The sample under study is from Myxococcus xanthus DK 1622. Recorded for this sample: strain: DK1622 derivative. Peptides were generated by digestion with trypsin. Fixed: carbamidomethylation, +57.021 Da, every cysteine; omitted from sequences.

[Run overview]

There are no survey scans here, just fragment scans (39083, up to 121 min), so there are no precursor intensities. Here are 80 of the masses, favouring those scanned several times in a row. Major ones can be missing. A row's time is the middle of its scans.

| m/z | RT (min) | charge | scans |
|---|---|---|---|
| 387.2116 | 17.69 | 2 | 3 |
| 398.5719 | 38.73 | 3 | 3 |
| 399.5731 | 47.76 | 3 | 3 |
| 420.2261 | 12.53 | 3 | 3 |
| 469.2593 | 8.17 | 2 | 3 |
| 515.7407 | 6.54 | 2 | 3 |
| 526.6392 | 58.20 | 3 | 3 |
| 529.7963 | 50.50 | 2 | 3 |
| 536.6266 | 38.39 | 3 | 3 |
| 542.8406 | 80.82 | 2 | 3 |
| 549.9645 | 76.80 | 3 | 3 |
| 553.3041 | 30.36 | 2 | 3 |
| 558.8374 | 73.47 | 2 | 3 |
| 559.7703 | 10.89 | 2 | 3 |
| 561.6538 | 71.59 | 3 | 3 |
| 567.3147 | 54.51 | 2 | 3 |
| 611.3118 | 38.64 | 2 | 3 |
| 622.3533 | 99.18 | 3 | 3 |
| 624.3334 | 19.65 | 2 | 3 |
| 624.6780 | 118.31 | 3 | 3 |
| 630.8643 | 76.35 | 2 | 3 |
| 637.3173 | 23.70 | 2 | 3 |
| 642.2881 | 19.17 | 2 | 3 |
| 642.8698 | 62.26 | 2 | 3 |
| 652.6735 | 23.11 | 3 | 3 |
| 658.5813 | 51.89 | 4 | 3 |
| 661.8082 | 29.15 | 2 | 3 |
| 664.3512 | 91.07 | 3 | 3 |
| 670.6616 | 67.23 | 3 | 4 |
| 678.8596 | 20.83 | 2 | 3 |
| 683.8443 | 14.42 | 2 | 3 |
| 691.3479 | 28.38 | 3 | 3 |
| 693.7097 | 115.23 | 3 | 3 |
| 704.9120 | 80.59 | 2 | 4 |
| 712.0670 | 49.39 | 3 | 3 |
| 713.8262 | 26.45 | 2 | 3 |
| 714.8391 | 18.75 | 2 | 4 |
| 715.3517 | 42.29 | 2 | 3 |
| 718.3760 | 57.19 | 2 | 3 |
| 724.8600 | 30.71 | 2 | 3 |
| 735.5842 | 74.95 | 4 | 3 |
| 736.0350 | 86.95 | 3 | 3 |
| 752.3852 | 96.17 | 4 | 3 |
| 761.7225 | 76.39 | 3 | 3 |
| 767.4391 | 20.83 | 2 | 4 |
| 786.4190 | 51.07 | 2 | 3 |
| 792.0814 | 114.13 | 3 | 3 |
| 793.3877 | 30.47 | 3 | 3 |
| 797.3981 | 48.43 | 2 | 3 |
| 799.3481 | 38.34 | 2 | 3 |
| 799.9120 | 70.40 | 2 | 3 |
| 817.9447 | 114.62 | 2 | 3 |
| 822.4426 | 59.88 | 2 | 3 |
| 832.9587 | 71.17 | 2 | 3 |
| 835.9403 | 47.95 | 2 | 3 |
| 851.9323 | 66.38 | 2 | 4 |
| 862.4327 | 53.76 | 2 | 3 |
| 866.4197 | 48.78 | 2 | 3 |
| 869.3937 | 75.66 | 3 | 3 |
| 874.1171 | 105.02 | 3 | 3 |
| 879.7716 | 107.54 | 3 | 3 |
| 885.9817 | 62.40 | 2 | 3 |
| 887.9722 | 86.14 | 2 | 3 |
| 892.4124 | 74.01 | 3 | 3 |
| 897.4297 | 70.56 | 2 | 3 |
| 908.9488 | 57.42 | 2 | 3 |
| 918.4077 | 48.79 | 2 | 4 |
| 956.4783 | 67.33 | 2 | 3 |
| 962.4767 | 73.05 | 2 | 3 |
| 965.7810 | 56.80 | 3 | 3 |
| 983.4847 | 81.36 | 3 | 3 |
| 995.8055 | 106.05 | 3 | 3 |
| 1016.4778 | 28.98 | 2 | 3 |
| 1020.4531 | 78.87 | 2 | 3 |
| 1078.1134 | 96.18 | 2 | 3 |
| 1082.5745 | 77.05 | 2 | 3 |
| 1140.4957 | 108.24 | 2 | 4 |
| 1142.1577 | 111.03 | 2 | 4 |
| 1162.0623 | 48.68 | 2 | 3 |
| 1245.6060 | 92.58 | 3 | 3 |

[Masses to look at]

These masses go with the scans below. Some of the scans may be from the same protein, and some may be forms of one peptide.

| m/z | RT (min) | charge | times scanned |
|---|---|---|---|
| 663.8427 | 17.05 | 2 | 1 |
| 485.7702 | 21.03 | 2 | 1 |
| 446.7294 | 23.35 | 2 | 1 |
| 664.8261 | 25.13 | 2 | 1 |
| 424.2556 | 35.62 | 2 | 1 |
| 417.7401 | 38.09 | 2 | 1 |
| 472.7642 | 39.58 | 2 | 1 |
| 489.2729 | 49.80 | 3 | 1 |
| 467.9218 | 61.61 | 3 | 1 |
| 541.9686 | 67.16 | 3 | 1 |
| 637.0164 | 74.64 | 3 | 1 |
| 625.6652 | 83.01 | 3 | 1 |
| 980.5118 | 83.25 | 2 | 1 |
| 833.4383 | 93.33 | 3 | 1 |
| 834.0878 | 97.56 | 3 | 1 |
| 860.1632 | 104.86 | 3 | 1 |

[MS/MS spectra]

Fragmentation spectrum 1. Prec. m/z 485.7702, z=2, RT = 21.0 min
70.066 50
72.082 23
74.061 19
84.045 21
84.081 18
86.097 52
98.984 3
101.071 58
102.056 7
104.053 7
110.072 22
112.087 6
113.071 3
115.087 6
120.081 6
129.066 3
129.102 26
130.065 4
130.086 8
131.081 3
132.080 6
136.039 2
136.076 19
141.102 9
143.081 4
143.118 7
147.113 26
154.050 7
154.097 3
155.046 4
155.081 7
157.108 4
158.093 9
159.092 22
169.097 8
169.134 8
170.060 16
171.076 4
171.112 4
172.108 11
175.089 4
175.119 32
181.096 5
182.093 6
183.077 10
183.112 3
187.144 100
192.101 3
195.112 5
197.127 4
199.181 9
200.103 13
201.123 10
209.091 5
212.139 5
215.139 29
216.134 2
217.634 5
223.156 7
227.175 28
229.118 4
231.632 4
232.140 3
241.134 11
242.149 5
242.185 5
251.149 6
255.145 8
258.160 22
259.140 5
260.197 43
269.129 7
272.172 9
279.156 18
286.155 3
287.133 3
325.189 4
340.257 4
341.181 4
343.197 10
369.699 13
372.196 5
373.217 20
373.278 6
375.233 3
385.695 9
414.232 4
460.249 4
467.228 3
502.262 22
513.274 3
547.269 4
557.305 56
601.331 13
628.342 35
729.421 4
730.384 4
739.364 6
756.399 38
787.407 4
Candidate: TLQAPSTPR (confidence 99%)
Peak annotations:
- immonium P, 70.066
- a1, 74.061
- immonium Q-NH3, 84.045
- immonium L/I, 86.097
- immonium Q, 101.071
- immonium R-NH3, 112.087
- internal-AP-CO, 141.102
- y1-H2O, 157.108
- y1-NH3, 158.093
- internal-AP, 169.097
- internal-QA-CO, 172.108
- y1, 175.119
- a2, 187.144
- b2-H2O, 197.127
- internal-QA, 200.103
- b2, 215.139
- internal-LQ, 242.149
- y2-NH3, 255.145
- y2, 272.172
- y5 2+, 279.156
- b3-H2O, 325.189
- b3, 343.197
- y7-H2O 2+, 369.699
- y3, 373.217
- b4, 414.232
- y4, 460.249
- y5, 557.305
- y6, 628.342
- y7, 756.399

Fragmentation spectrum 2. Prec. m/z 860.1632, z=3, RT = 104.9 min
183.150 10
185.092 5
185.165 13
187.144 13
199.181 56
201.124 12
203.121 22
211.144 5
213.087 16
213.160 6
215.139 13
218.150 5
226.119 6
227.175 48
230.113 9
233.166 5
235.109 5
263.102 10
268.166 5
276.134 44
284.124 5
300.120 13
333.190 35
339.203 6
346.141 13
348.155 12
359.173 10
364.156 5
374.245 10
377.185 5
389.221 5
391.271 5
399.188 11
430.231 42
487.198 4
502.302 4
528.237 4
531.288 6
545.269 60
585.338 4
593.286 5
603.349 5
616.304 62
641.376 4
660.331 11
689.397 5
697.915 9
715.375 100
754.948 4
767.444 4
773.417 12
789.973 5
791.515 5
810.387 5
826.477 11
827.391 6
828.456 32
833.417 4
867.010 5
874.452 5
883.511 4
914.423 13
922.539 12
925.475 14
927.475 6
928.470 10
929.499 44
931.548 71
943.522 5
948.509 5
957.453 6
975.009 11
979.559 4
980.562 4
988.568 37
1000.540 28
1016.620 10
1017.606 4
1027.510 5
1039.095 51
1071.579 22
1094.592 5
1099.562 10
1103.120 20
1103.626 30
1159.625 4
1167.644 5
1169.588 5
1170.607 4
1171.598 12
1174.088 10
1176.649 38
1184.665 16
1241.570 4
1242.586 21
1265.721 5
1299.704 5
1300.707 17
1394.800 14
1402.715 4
Candidate: LLFQTNPLTRPLLAATLVAPDASR (confidence 99%)
Peak annotations:
- internal-PL-CO, 183.150
- internal-PD-CO, 185.092
- internal-LV-CO, 185.165
- internal-LT-CO, 187.144
- a2, 199.181
- internal-PL, 211.144
- internal-PD, 213.087
- internal-LV, 213.160
- internal-LT, 215.139
- b2, 227.175
- internal-QT, 230.113
- internal-VAP, 268.166
- internal-FQ, 276.134
- internal-APD, 284.124
- y3, 333.190
- internal-FQT-H2O, 359.173
- b3, 374.245
- internal-FQT, 377.185
- internal-LFQ, 389.221
- b4, 502.302
- y5-NH3, 528.237
- y5, 545.269
- b5-H2O, 585.338
- b5, 603.349
- y6, 616.304
- b11 2+, 641.376
- b12-NH3 2+, 689.397
- b12 2+, 697.915
- y7, 715.375
- y15-NH3 2+, 767.444
- b14 2+, 789.973
- y16 2+, 826.477
- y8, 828.456
- b16-H2O 2+, 867.010
- y18-H2O 2+, 922.539
- y9, 929.499
- y18 2+, 931.548
- y19-H2O 2+, 979.559
- y19 2+, 988.568
- y10, 1000.540
- b19 2+, 1017.606
- y20 2+, 1039.095
- y11, 1071.579
- y21 2+, 1103.120
- y21 2+ 13C, 1103.626
- b10-NH3, 1167.644
- y22 2+, 1176.649
- b10, 1184.665
- b12, 1394.800
Probably co-isolated: YDAHPMSMVSSTVAALSSFYPDAK, charge 3, m/z 859.07; its peaks: y2 218.150, y4 430.231, y7 827.391, y8 914.423, y9 1027.510, y11 1169.588

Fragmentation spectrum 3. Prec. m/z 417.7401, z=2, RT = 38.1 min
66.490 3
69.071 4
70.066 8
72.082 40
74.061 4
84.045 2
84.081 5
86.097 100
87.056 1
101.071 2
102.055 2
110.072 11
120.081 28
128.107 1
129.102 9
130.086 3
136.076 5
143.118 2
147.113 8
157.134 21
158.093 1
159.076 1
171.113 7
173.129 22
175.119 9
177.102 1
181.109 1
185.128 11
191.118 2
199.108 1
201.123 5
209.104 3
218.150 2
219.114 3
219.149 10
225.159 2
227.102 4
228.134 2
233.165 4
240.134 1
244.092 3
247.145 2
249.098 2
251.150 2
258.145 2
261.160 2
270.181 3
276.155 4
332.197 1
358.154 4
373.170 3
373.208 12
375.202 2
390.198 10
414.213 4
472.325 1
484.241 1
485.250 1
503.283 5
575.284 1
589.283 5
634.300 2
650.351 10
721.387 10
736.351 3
Candidate: IAFINEK (confidence 99%)
Peak annotations:
- immonium E-H2O, 84.045
- immonium K-NH3, 84.081
- immonium L/I, 86.097
- immonium N, 87.056
- immonium E, 102.055
- immonium F, 120.081
- y1-H2O, 129.102
- y1-NH3, 130.086
- y1, 147.113
- a2, 157.134
- b2, 185.128
- internal-AF-CO, 191.118
- internal-AF, 219.114
- internal-IN, 228.134
- internal-FI-CO, 233.165
- internal-NE, 244.092
- y2-H2O, 258.145
- internal-FI, 261.160
- y2, 276.155
- b3, 332.197
- y3-NH3, 373.170
- internal-FIN, 375.202
- y3, 390.198
- y4, 503.283
- y5, 650.351
- y6, 721.387

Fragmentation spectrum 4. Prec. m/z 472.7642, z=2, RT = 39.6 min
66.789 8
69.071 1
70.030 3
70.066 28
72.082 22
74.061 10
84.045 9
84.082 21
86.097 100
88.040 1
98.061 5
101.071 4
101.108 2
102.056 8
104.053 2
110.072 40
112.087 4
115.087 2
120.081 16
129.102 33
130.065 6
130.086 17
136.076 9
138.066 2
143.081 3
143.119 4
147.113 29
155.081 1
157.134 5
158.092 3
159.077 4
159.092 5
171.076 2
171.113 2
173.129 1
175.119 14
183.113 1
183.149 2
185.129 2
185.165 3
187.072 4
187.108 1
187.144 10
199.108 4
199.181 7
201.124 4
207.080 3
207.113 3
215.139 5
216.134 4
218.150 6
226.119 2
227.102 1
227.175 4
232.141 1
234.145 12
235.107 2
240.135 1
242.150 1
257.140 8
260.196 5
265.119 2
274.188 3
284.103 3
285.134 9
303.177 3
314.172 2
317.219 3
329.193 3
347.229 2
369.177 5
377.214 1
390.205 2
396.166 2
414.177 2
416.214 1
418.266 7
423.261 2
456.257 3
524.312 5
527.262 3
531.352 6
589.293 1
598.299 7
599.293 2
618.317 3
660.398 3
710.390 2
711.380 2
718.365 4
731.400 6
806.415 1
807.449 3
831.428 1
Candidate: HFELALSK (confidence 99%)
Peak annotations:
- immonium E-H2O, 84.045
- immonium K-NH3, 84.082
- immonium L/I, 86.097
- immonium K, 101.108
- immonium E, 102.056
- immonium H, 110.072
- immonium F, 120.081
- y1-H2O, 129.102
- y1-NH3, 130.086
- y1, 147.113
- internal-LA-CO, 157.134
- internal-LA, 185.129
- y4-NH3 2+, 201.124
- y2-H2O, 216.134
- y2, 234.145
- a2, 257.140
- b2, 285.134
- internal-ELA, 314.172
- y3, 347.229
- internal-FEL, 390.205
- b3-H2O, 396.166
- b3, 414.177
- y4, 418.266
- b4, 527.262
- y5, 531.352
- b5, 598.299
- y6, 660.398
- b6, 711.380

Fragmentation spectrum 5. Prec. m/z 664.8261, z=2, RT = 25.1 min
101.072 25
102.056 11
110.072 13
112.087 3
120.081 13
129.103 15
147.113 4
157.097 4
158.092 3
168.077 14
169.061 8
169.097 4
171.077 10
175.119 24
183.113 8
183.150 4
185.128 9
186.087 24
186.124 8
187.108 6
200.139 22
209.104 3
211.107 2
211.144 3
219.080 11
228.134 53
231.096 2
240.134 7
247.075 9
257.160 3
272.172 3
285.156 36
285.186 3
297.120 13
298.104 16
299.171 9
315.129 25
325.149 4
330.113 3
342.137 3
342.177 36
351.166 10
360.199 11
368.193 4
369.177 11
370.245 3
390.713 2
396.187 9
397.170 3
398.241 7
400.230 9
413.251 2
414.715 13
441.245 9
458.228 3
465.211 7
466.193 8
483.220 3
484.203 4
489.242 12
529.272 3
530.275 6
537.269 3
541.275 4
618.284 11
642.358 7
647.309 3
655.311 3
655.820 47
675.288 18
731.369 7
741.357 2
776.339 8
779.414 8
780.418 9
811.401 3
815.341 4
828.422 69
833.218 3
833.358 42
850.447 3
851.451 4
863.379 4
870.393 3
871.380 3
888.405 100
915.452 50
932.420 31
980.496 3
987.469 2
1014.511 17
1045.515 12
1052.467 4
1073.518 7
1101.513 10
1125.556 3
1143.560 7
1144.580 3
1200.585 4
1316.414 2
Candidate: QGEVSPLEEGQR (confidence 99%)
Peak annotations:
- a1, 101.072
- immonium E, 102.056
- immonium R-NH3, 112.087
- a2, 158.092
- b2-H2O, 168.077
- b2-NH3, 169.061
- y1, 175.119
- b2, 186.087
- b3-H2O, 297.120
- b3-NH3, 298.104
- b3, 315.129
- y3, 360.199
- b4-H2O, 396.187
- b4-NH3, 397.170
- y7 2+, 414.715
- y8 2+, 458.228
- b5-H2O, 483.220
- b5-NH3, 484.203
- y4, 489.242
- y5, 618.284
- p-H2O 2+, 655.820
- y6, 731.369
- y7-NH3, 811.401
- y7, 828.422
- y8, 915.452
- y9, 1014.511
- y10-H2O, 1125.556
- y10, 1143.560
- y11, 1200.585
Probably co-isolated: VGQIVGTPENCR, charge 2, m/z 665.33; its peaks: b2 157.097, b3 285.156, b4 398.241, y5 675.288, y6 776.339, y7 833.358, y8 932.420, y9 1045.515

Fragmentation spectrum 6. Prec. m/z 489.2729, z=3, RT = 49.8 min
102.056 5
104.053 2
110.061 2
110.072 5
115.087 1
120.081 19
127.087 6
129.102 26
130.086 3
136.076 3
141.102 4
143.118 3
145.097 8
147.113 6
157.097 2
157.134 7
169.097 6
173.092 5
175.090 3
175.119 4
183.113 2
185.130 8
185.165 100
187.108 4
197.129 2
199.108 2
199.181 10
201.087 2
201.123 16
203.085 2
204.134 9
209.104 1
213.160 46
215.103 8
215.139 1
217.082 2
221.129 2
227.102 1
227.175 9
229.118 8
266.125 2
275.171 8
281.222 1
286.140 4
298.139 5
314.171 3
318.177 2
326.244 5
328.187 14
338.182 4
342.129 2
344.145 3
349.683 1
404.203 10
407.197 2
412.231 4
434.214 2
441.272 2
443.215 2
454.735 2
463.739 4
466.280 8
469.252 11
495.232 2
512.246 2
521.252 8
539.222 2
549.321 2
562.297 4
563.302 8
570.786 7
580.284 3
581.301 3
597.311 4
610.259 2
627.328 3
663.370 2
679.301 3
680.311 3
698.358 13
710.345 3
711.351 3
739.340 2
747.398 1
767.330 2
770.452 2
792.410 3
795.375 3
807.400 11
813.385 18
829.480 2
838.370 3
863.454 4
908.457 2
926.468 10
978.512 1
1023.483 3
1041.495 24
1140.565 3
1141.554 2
Candidate: VLLVDLDTQGHAGK (confidence 99%)
Peak annotations:
- immonium H, 110.072
- y1-H2O, 129.102
- y1-NH3, 130.086
- y1, 147.113
- a2, 185.165
- y2-NH3, 187.108
- internal-LL-CO, 199.181
- internal-DL-CO, 201.123
- y2, 204.134
- internal-HA, 209.104
- b2, 213.160
- internal-VD, 215.103
- internal-DT, 217.082
- internal-LL, 227.175
- internal-DL, 229.118
- internal-GHA, 266.125
- y3, 275.171
- b3, 326.244
- internal-LVD, 328.187
- internal-DLD, 344.145
- y7 2+, 349.683
- y8 2+, 407.197
- y4, 412.231
- internal-LLVD, 441.272
- internal-VDLD, 443.215
- y9-H2O 2+, 454.735
- y9 2+, 463.739
- y5, 469.252
- y10-H2O 2+, 512.246
- y10 2+, 521.252
- y11 2+, 570.786
- y6-NH3, 580.284
- y6, 597.311
- y12 2+, 627.328
- y7, 698.358
- y8-H2O, 795.375
- y8, 813.385
- y9-H2O, 908.457
- y9, 926.468
- y10-H2O, 1023.483
- y10, 1041.495
- y11, 1140.565
Probably co-isolated: ATFKPAELDGLPEDYRK, charge 4, m/z 488.26; its peaks: b2 173.092, y3 466.280, y4 581.301, y5 710.345, y6 807.400

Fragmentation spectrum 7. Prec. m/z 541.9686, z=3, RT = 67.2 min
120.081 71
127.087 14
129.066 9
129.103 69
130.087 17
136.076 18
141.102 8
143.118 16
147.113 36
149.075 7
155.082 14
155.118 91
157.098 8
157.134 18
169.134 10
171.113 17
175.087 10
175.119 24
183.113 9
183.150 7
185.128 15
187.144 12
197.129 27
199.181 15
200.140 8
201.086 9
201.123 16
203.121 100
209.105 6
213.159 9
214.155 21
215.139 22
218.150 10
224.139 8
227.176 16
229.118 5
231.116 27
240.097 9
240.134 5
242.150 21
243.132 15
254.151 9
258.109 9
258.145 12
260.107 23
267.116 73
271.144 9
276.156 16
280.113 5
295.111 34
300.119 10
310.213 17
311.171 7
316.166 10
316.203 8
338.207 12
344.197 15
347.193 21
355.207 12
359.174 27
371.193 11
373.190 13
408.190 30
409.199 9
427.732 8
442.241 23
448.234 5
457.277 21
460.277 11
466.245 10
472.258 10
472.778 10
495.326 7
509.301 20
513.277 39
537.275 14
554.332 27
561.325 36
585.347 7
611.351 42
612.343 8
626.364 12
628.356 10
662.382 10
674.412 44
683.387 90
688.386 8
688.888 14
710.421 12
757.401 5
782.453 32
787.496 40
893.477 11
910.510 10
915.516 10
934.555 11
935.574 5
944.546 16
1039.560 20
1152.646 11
Candidate: VMQLLEQVGLASHAK (confidence 99%)
Peak annotations:
- y1-H2O, 129.103
- y1-NH3, 130.087
- y1, 147.113
- y2-H2O, 200.140
- y2-NH3, 201.123
- a2, 203.121
- y2, 218.150
- b2, 231.116
- internal-GLA, 242.150
- y3, 355.207
- b3, 359.174
- internal-LEQ, 371.193
- internal-MQL, 373.190
- y4, 442.241
- b4, 472.258
- y5, 513.277
- b5, 585.347
- y6, 626.364
- y7, 683.387
- y13-H2O 2+, 688.386
- y13-NH3 2+, 688.888
- y8, 782.453
- y9-NH3, 893.477
- y9, 910.510
- y10, 1039.560
- y11, 1152.646

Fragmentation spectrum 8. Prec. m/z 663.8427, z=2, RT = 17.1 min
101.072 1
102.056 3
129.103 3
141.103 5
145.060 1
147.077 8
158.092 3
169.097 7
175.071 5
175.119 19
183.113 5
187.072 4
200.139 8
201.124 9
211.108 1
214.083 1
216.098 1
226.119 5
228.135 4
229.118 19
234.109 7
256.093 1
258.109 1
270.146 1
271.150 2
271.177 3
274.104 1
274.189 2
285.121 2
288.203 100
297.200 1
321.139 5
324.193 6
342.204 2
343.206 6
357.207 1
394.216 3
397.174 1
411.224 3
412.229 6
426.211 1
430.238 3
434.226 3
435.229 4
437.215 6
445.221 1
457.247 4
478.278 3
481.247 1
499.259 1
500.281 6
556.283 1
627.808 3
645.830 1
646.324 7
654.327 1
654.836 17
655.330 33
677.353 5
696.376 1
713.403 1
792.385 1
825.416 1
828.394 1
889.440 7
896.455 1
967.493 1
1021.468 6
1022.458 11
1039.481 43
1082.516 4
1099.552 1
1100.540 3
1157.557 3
Candidate: QVGEAEGRPDLR (confidence 99%)
Peak annotations:
- a1, 101.072
- immonium E, 102.056
- y1-NH3, 158.092
- y1, 175.119
- internal-GE, 187.072
- a2, 200.139
- internal-DL-CO, 201.124
- b2-NH3, 211.108
- b2, 228.135
- internal-DL, 229.118
- internal-GEA, 258.109
- y2-NH3, 271.177
- y2, 288.203
- y6 2+, 357.207
- b4-NH3, 397.174
- internal-GRPD, 426.211
- y8 2+, 457.247
- y4, 500.281
- p-H2O 2+, 654.836
- p-NH3 2+, 655.330
- y6-NH3, 696.376
- y6, 713.403
- y7-NH3, 825.416
- y8-NH3, 896.455
- b10-H2O, 1021.468
- b10-NH3, 1022.458
- b10, 1039.481
- y10-NH3, 1082.516
- y10, 1099.552

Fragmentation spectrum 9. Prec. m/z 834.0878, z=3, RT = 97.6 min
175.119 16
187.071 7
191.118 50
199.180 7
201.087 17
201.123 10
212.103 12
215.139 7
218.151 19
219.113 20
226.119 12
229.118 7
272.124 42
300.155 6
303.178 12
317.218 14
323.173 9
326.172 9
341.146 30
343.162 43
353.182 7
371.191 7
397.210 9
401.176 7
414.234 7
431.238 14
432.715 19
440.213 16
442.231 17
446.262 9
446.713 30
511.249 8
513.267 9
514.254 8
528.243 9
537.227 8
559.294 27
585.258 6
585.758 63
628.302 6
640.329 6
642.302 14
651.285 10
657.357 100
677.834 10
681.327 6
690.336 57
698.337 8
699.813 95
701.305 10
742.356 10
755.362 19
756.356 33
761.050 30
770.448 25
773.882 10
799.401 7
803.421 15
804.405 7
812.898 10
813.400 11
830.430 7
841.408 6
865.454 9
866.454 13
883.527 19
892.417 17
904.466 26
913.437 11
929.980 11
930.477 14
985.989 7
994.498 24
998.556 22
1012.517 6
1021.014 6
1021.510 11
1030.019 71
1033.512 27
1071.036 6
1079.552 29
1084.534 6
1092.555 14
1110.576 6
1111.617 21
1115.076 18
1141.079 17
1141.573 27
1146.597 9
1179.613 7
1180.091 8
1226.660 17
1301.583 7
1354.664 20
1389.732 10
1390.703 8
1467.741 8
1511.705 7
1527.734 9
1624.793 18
Candidate: AAEAVAEQALREDIETLMQQQR (confidence 99%)
Peak annotations:
- y1, 175.119
- b3, 272.124
- internal-EAV, 300.155
- y2, 303.178
- b4, 343.162
- internal-AEAV, 371.191
- internal-RED, 401.176
- a5, 414.234
- y3, 431.238
- b5, 442.231
- b6, 513.267
- y4, 559.294
- b13 2+, 677.834
- y5, 690.336
- y12 2+, 773.882
- y6, 803.421
- y13 2+, 830.430
- b9, 841.408
- y7, 904.466
- y15 2+, 929.980
- y15 2+ 13C, 930.477
- y16-NH3 2+, 985.989
- y16 2+, 994.498
- y17-H2O 2+, 1021.014
- y17-NH3 2+, 1021.510
- y17 2+, 1030.019
- y8, 1033.512
- y18-NH3 2+, 1071.036
- y18 2+, 1079.552
- y19 2+, 1115.076
- y9, 1146.597
- b13, 1354.664
- b14, 1467.741
Probably co-isolated: AFPPQMMLGHYDLDLLPNEVAK, charge 3, m/z 833.75; its peaks: y2 218.151, b2 219.113, y3 317.218, y4 446.262, y6 657.357, y8 883.527, y9 998.556, y11 1226.660, y12 1389.732

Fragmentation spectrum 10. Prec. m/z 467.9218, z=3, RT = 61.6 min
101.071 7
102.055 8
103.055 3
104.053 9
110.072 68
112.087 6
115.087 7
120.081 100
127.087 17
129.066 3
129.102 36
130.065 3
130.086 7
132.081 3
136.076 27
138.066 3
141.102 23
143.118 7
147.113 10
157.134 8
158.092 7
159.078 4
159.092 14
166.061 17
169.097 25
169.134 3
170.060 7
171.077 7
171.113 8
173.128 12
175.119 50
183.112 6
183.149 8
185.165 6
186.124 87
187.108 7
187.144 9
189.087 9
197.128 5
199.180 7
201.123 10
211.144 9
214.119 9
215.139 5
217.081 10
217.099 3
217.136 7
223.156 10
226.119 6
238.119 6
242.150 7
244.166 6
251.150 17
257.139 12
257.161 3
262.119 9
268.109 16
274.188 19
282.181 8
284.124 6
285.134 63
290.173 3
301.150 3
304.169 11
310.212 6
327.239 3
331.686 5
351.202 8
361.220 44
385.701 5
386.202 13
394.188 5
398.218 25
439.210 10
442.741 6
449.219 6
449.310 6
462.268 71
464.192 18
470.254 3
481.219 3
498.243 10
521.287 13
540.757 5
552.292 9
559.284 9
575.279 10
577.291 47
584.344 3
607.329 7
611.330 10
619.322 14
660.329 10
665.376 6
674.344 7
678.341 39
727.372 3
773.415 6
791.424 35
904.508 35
Candidate: NVFHLLTDTSVR (confidence 99%)
Peak annotations:
- immonium H, 110.072
- immonium R-NH3, 112.087
- immonium F, 120.081
- y1-NH3, 158.092
- internal-SV-H2O, 169.097
- internal-TS-H2O, 171.077
- y1, 175.119
- a2, 186.124
- internal-SV, 187.108
- internal-LT-CO, 187.144
- internal-TS, 189.087
- internal-LT-H2O, 197.128
- b2, 214.119
- internal-LT, 215.139
- internal-TD, 217.081
- internal-HL-CO, 223.156
- internal-HL, 251.150
- internal-FH-CO, 257.139
- y2-NH3, 257.161
- y2, 274.188
- internal-FH, 285.134
- y3, 361.220
- internal-FHL, 398.218
- y4, 462.268
- a4, 470.254
- b4-NH3, 481.219
- b4, 498.243
- y9 2+, 521.287
- y5-H2O, 559.284
- y5, 577.291
- b5, 611.330
- y6-H2O, 660.329
- y6, 678.341
- y7-H2O, 773.415
- y7, 791.424
- y8, 904.508

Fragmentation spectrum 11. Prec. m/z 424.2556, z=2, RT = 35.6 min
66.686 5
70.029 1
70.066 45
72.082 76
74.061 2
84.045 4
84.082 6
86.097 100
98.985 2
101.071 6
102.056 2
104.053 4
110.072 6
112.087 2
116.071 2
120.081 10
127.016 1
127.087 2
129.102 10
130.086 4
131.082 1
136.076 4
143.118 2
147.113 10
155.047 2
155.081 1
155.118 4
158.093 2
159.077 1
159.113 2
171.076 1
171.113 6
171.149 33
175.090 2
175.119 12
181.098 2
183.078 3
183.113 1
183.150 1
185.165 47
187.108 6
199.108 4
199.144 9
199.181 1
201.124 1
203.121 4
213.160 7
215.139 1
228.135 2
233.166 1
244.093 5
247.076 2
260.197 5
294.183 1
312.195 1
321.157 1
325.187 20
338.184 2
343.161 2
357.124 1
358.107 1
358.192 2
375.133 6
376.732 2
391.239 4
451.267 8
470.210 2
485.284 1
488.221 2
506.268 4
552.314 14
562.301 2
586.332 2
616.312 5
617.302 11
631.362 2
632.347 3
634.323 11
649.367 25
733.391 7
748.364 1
Candidate: VVPTLYR (confidence 99%)
Peak annotations:
- immonium P, 70.066
- immonium V, 72.082
- immonium T, 74.061
- immonium L/I, 86.097
- immonium R-NH3, 112.087
- immonium Y, 136.076
- y1-NH3, 158.093
- internal-PT-CO, 171.113
- a2, 171.149
- y1, 175.119
- internal-PT-H2O, 181.098
- internal-PT, 199.108
- b2, 199.144
- internal-TL, 215.139
- internal-PTL-H2O, 294.183
- internal-PTL, 312.195
- y2-NH3, 321.157
- y5 2+, 325.187
- y2, 338.184
- y3, 451.267
- y4, 552.314
- y5-H2O, 631.362
- y5-NH3, 632.347
- y5, 649.367
Probably co-isolated: LVQDMLK, charge 2, m/z 423.74; its peaks: y1 147.113, b2 213.160, y2 260.197, y3 391.239, y4 506.268, y5 634.323, y6 733.391

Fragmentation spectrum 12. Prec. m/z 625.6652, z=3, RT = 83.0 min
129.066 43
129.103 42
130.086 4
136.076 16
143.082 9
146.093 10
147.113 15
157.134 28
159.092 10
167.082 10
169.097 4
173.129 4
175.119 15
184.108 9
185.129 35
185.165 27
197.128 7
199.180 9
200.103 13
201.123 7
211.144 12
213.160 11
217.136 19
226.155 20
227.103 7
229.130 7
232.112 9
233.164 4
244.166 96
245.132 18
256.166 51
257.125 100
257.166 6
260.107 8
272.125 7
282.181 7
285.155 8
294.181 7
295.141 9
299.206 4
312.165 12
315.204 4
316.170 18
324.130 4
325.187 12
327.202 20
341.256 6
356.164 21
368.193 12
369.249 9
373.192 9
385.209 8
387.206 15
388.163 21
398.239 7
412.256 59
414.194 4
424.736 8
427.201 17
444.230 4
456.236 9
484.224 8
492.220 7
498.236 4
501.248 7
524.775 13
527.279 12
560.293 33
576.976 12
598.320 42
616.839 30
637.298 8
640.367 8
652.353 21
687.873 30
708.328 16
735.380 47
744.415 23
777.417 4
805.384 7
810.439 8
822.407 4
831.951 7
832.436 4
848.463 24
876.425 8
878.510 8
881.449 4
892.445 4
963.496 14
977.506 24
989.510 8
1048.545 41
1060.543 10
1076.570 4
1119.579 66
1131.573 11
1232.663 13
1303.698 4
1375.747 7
Candidate: GAQMLAAIAAELHGEPAPK (confidence 99%)
Peak annotations:
- b2, 129.066
- y1-H2O, 129.103
- y1-NH3, 130.086
- internal-AA, 143.082
- y1, 147.113
- internal-LA-CO, 157.134
- internal-PA, 169.097
- internal-LA, 185.129
- internal-AQ, 200.103
- internal-ML-CO, 217.136
- y2-H2O, 226.155
- internal-EP, 227.103
- a3, 229.130
- internal-QM-CO, 232.112
- y2, 244.166
- internal-ML, 245.132
- internal-LAA, 256.166
- b3, 257.125
- internal-QM, 260.107
- internal-AAE, 272.125
- y3, 315.204
- internal-MLA, 316.170
- internal-HGE, 324.130
- internal-AAIA, 327.202
- y7 2+, 368.193
- internal-LAAI, 369.249
- internal-QML, 373.192
- internal-IAAE, 385.209
- internal-MLAA, 387.206
- b4, 388.163
- y4, 412.256
- y8 2+, 424.736
- internal-AQML, 444.230
- b5-NH3, 484.224
- b5, 501.248
- y10 2+, 524.775
- y11 2+, 560.293
- y6, 598.320
- y12 2+, 616.839
- y13 2+, 652.353
- y14 2+, 687.873
- y7, 735.380
- y15 2+, 744.415
- y8, 848.463
- b10-NH3, 881.449
- y9, 977.506
- y10, 1048.545
- y11, 1119.579
- y12, 1232.663
- y13, 1303.698

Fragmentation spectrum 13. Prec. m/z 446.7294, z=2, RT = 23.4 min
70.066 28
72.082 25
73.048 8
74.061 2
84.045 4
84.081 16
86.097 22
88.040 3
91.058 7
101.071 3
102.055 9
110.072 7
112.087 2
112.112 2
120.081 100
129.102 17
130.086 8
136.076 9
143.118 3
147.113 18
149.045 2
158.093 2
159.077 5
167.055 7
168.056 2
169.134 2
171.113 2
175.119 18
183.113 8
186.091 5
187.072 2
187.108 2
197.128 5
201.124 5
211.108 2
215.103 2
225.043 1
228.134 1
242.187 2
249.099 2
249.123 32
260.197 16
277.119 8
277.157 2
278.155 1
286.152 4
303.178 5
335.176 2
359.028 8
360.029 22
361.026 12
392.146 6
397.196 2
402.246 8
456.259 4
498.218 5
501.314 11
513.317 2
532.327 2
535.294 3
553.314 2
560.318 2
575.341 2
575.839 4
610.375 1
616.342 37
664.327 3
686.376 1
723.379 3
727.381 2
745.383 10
Candidate: FEDVVQR (confidence 99%)
Peak annotations:
- immonium V, 72.082
- immonium E-H2O, 84.045
- immonium D, 88.040
- immonium Q, 101.071
- immonium E, 102.055
- immonium R-NH3, 112.087
- immonium F, 120.081
- y1-NH3, 158.093
- y1, 175.119
- internal-DV-CO, 187.108
- internal-DV, 215.103
- internal-VQ, 228.134
- a2, 249.123
- b2, 277.119
- y2-NH3, 286.152
- y2, 303.178
- b3, 392.146
- y3, 402.246
- y4, 501.314
- y5, 616.342
- y6, 745.383

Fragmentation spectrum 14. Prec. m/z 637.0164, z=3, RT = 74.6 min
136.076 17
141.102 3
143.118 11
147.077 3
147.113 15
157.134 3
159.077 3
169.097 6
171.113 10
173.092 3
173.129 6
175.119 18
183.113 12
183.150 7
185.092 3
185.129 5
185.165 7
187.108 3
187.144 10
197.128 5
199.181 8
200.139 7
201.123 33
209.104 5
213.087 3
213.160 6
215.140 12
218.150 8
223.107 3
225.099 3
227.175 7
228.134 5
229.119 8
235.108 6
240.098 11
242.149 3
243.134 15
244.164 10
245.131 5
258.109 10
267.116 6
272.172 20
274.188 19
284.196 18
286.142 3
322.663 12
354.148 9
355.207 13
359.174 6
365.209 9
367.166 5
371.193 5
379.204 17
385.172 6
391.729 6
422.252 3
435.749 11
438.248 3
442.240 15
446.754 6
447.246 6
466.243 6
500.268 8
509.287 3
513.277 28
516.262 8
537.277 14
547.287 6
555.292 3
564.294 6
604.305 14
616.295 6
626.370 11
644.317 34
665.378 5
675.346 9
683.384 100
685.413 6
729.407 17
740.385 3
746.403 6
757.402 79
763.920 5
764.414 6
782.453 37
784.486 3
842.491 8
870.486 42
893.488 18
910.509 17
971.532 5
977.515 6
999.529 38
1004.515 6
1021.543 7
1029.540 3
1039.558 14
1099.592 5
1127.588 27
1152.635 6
Against scan 7, this peptide measures about 285.14 Da heavier. The peaks in common include scan 7's y3, y4, y5, y7, y8, y9, y10 and y11. Moved by the same mass: that scan's b2 to 516.262 (b4 here), b3 to 644.317 (b5 here), b4 to 757.402 (b6 here), b5 to 870.486 (b7 here).
Candidate: ERVMQLLEQVGLASHAK (confidence 95%)
Peak annotations:
- internal-GL-CO, 143.118
- y1, 147.113
- internal-LA-CO, 157.134
- internal-AS, 159.077
- internal-GL, 171.113
- internal-LA, 185.129
- internal-LL-CO, 199.181
- y2-H2O, 200.139
- y2-NH3, 201.123
- internal-HA, 209.104
- internal-LE-CO, 215.140
- y2, 218.150
- internal-SH, 225.099
- internal-LL, 227.175
- internal-QV, 228.134
- internal-EQ-H2O, 240.098
- internal-QL, 242.149
- internal-LE, 243.134
- internal-EQ, 258.109
- b5 2+, 322.663
- y3, 355.207
- internal-VMQ, 359.174
- internal-LEQ, 371.193
- b6 2+, 379.204
- y8 2+, 391.729
- b7 2+, 435.749
- y4, 442.240
- y9-H2O 2+, 446.754
- y9-NH3 2+, 447.246
- b8 2+, 500.268
- y5, 513.277
- b4, 516.262
- b9-H2O 2+, 555.292
- b9 2+, 564.294
- b5, 644.317
- y7-H2O, 665.378
- y7, 683.384
- a6, 729.407
- b6, 757.402
- y8, 782.453
- a7, 842.491
- b7, 870.486
- y9-NH3, 893.488
- y9, 910.509
- a8, 971.532
- b8, 999.529
- y10-H2O, 1021.543
- y10, 1039.558
- a9, 1099.592
- b9, 1127.588
- y11, 1152.635

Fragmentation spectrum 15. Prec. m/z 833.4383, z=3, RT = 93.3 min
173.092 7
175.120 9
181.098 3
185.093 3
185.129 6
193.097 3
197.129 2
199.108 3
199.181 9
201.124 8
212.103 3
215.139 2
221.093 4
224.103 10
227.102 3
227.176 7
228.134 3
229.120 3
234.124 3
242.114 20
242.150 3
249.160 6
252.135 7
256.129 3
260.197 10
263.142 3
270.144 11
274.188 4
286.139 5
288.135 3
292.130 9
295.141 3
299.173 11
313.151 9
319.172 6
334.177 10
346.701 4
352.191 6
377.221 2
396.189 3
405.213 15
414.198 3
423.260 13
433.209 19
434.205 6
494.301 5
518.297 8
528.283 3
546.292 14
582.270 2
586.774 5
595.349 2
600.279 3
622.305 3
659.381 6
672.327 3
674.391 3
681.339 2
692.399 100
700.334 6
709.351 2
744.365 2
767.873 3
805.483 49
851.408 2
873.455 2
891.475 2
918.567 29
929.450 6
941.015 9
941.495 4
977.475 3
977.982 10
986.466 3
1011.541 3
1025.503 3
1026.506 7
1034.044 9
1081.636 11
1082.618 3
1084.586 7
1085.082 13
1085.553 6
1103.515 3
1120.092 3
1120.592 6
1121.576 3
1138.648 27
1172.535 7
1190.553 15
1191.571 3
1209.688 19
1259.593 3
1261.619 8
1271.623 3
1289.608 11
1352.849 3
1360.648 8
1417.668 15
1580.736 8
Candidate: GTTATWVDRDSVAGYLLPTAYLK (confidence 99%)
Peak annotations:
- internal-TA, 173.092
- internal-PT-H2O, 181.098
- internal-GY-CO, 193.097
- internal-PT, 199.108
- internal-LL-CO, 199.181
- internal-GY, 221.093
- internal-LL, 227.176
- internal-VAG, 228.134
- b3-H2O, 242.114
- internal-PTA-H2O, 252.135
- y2, 260.197
- internal-PTA, 270.144
- internal-TW, 288.135
- internal-AGY, 292.130
- b4-H2O, 313.151
- internal-GYL, 334.177
- y6 2+, 346.701
- internal-AGYL, 405.213
- b5-H2O, 414.198
- y3, 423.260
- internal-PTAY, 433.209
- y4, 494.301
- internal-PTAYL, 546.292
- b11-H2O 2+, 586.774
- y5, 595.349
- b6-H2O, 600.279
- b13-NH3 2+, 672.327
- y6-H2O, 674.391
- y6, 692.399
- b14-H2O 2+, 700.334
- b14 2+, 709.351
- y7, 805.483
- y16 2+, 891.475
- y8, 918.567
- y17 2+, 941.015
- y18 2+, 1034.044
- y9, 1081.636
- y19 2+, 1084.586
- y19 2+ 13C, 1085.082
- b10, 1103.515
- y20 2+, 1120.092
- y20 2+ 13C, 1120.592
- y10, 1138.648
- b11-H2O, 1172.535
- b11, 1190.553
- y11, 1209.688
- a12, 1261.619
- b12-H2O, 1271.623
- b12, 1289.608
- b13, 1360.648
- b14, 1417.668
- b15, 1580.736

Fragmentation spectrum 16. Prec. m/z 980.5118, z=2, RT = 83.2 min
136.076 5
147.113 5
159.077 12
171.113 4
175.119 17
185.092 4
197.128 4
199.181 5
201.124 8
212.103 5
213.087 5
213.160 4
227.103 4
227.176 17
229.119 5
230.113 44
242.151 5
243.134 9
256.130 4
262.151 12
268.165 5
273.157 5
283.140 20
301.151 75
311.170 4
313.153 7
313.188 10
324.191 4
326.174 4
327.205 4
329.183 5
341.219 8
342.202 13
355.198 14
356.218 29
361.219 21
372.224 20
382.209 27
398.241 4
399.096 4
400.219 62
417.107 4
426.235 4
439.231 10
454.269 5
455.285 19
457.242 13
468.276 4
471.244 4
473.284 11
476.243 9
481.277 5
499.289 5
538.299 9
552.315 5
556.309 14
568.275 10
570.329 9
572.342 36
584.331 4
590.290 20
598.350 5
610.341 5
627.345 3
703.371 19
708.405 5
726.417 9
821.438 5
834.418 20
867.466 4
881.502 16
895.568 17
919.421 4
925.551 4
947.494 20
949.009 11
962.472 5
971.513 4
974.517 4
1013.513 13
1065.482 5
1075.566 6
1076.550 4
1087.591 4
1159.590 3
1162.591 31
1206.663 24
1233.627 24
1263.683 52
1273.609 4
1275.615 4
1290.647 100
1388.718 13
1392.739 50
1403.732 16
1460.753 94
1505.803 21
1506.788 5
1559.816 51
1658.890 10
Candidate: SAAAVVGLGASQLMLNDVSR picked at isotope +1 (confidence 90%)
Peak annotations:
- b2, 159.077
- internal-AV, 171.113
- y1, 175.119
- b3-H2O, 212.103
- b3, 230.113
- internal-QL, 242.151
- y2, 262.151
- a4, 273.157
- b4-H2O, 283.140
- b4, 301.151
- internal-SQL-H2O, 311.170
- internal-AAAV, 313.188
- internal-AVVG, 327.205
- internal-SQL, 329.183
- internal-AAVV, 341.219
- y3, 361.219
- a5, 372.224
- b5-H2O, 382.209
- b5, 400.219
- y4, 476.243
- b6-H2O, 481.277
- b6, 499.289
- b7-H2O, 538.299
- b7, 556.309
- y5, 590.290
- y6, 703.371
- b9-H2O, 708.405
- b9, 726.417
- y16-NH3 2+, 821.438
- y7, 834.418
- y8, 947.494
- p-NH3 2+, 971.513
- y9, 1075.566
- y10, 1162.591
- y11, 1233.627
- y12, 1290.647
- y13, 1403.732
- y14, 1460.753
- y15, 1559.816
- y16, 1658.890

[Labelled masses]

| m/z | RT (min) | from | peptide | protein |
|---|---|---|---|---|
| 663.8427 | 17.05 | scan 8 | QVGEAEGRPDLR | Sporulation initiation inhibitor protein (Q1D071) |
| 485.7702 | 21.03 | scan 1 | TLQAPSTPR | Phosphonate-binding protein (Q1CZR0) |
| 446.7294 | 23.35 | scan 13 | FEDVVQR | Sporulation initiation inhibitor protein (Q1D071) |
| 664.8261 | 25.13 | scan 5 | QGEVSPLEEGQR | Tetratricopeptide repeat protein (Q1D835) |
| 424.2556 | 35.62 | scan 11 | VVPTLYR | Sporulation initiation inhibitor protein (Q1D071) |
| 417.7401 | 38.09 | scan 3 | IAFINEK | Sporulation initiation inhibitor protein (Q1D071) |
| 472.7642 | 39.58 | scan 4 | HFELALSK | Tetratricopeptide repeat protein (Q1D835) |
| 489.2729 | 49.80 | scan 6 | VLLVDLDTQGHAGK | Sporulation initiation inhibitor protein (Q1D071) |
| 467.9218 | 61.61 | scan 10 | NVFHLLTDTSVR | Sporulation initiation inhibitor protein (Q1D071) |
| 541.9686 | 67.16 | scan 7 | VMQLLEQVGLASHAK | ABC transporter, ATP-binding protein (Q1D9M3) |
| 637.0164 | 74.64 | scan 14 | ERVMQLLEQVGLASHAK | ABC transporter, ATP-binding protein (Q1D9M3) |
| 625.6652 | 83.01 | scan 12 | GAQMLAAIAAELHGEPAPK | Sporulation initiation inhibitor protein (Q1D071) |
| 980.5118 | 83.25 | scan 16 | SAAAVVGLGASQLMLNDVSR picked at isotope +1 | Tetratricopeptide repeat protein (Q1D835) |
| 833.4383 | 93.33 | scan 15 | GTTATWVDRDSVAGYLLPTAYLK | Phosphonate-binding protein (Q1CZR0) |
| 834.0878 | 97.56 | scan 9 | AAEAVAEQALREDIETLMQQQR | Tetratricopeptide repeat protein (Q1D835) |
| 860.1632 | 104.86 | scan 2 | LLFQTNPLTRPLLAATLVAPDASR | Glycosyl transferase, group 2 family protein (Q1CVM0) |

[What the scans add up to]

- Scans 1 and 15: 2 peptides of Phosphonate-binding protein (MXAN_5978, Q1CZR0). These scans cover residues 2-10 and 116-138 of its 274 residues.
- Scans 3, 6, 8, 10, 11, 12 and 13: 7 peptides of Sporulation initiation inhibitor protein (MXAN_5815, Q1D071). These scans cover residues 11-17, 41-54, 66-84, 176-187, 191-197 and 247-265 of its 273 residues.
- Scans 4, 5, 9 and 16: 4 peptides of Tetratricopeptide repeat protein (MXAN_2979, Q1D835). These scans cover residues 279-290, 303-310, 314-333 and 384-405 of its 423 residues.
- Scans 7 and 14: 2 peptides of ABC transporter, ATP-binding protein (MXAN_2430, Q1D9M3). These scans cover residues 130-146 of its 247 residues.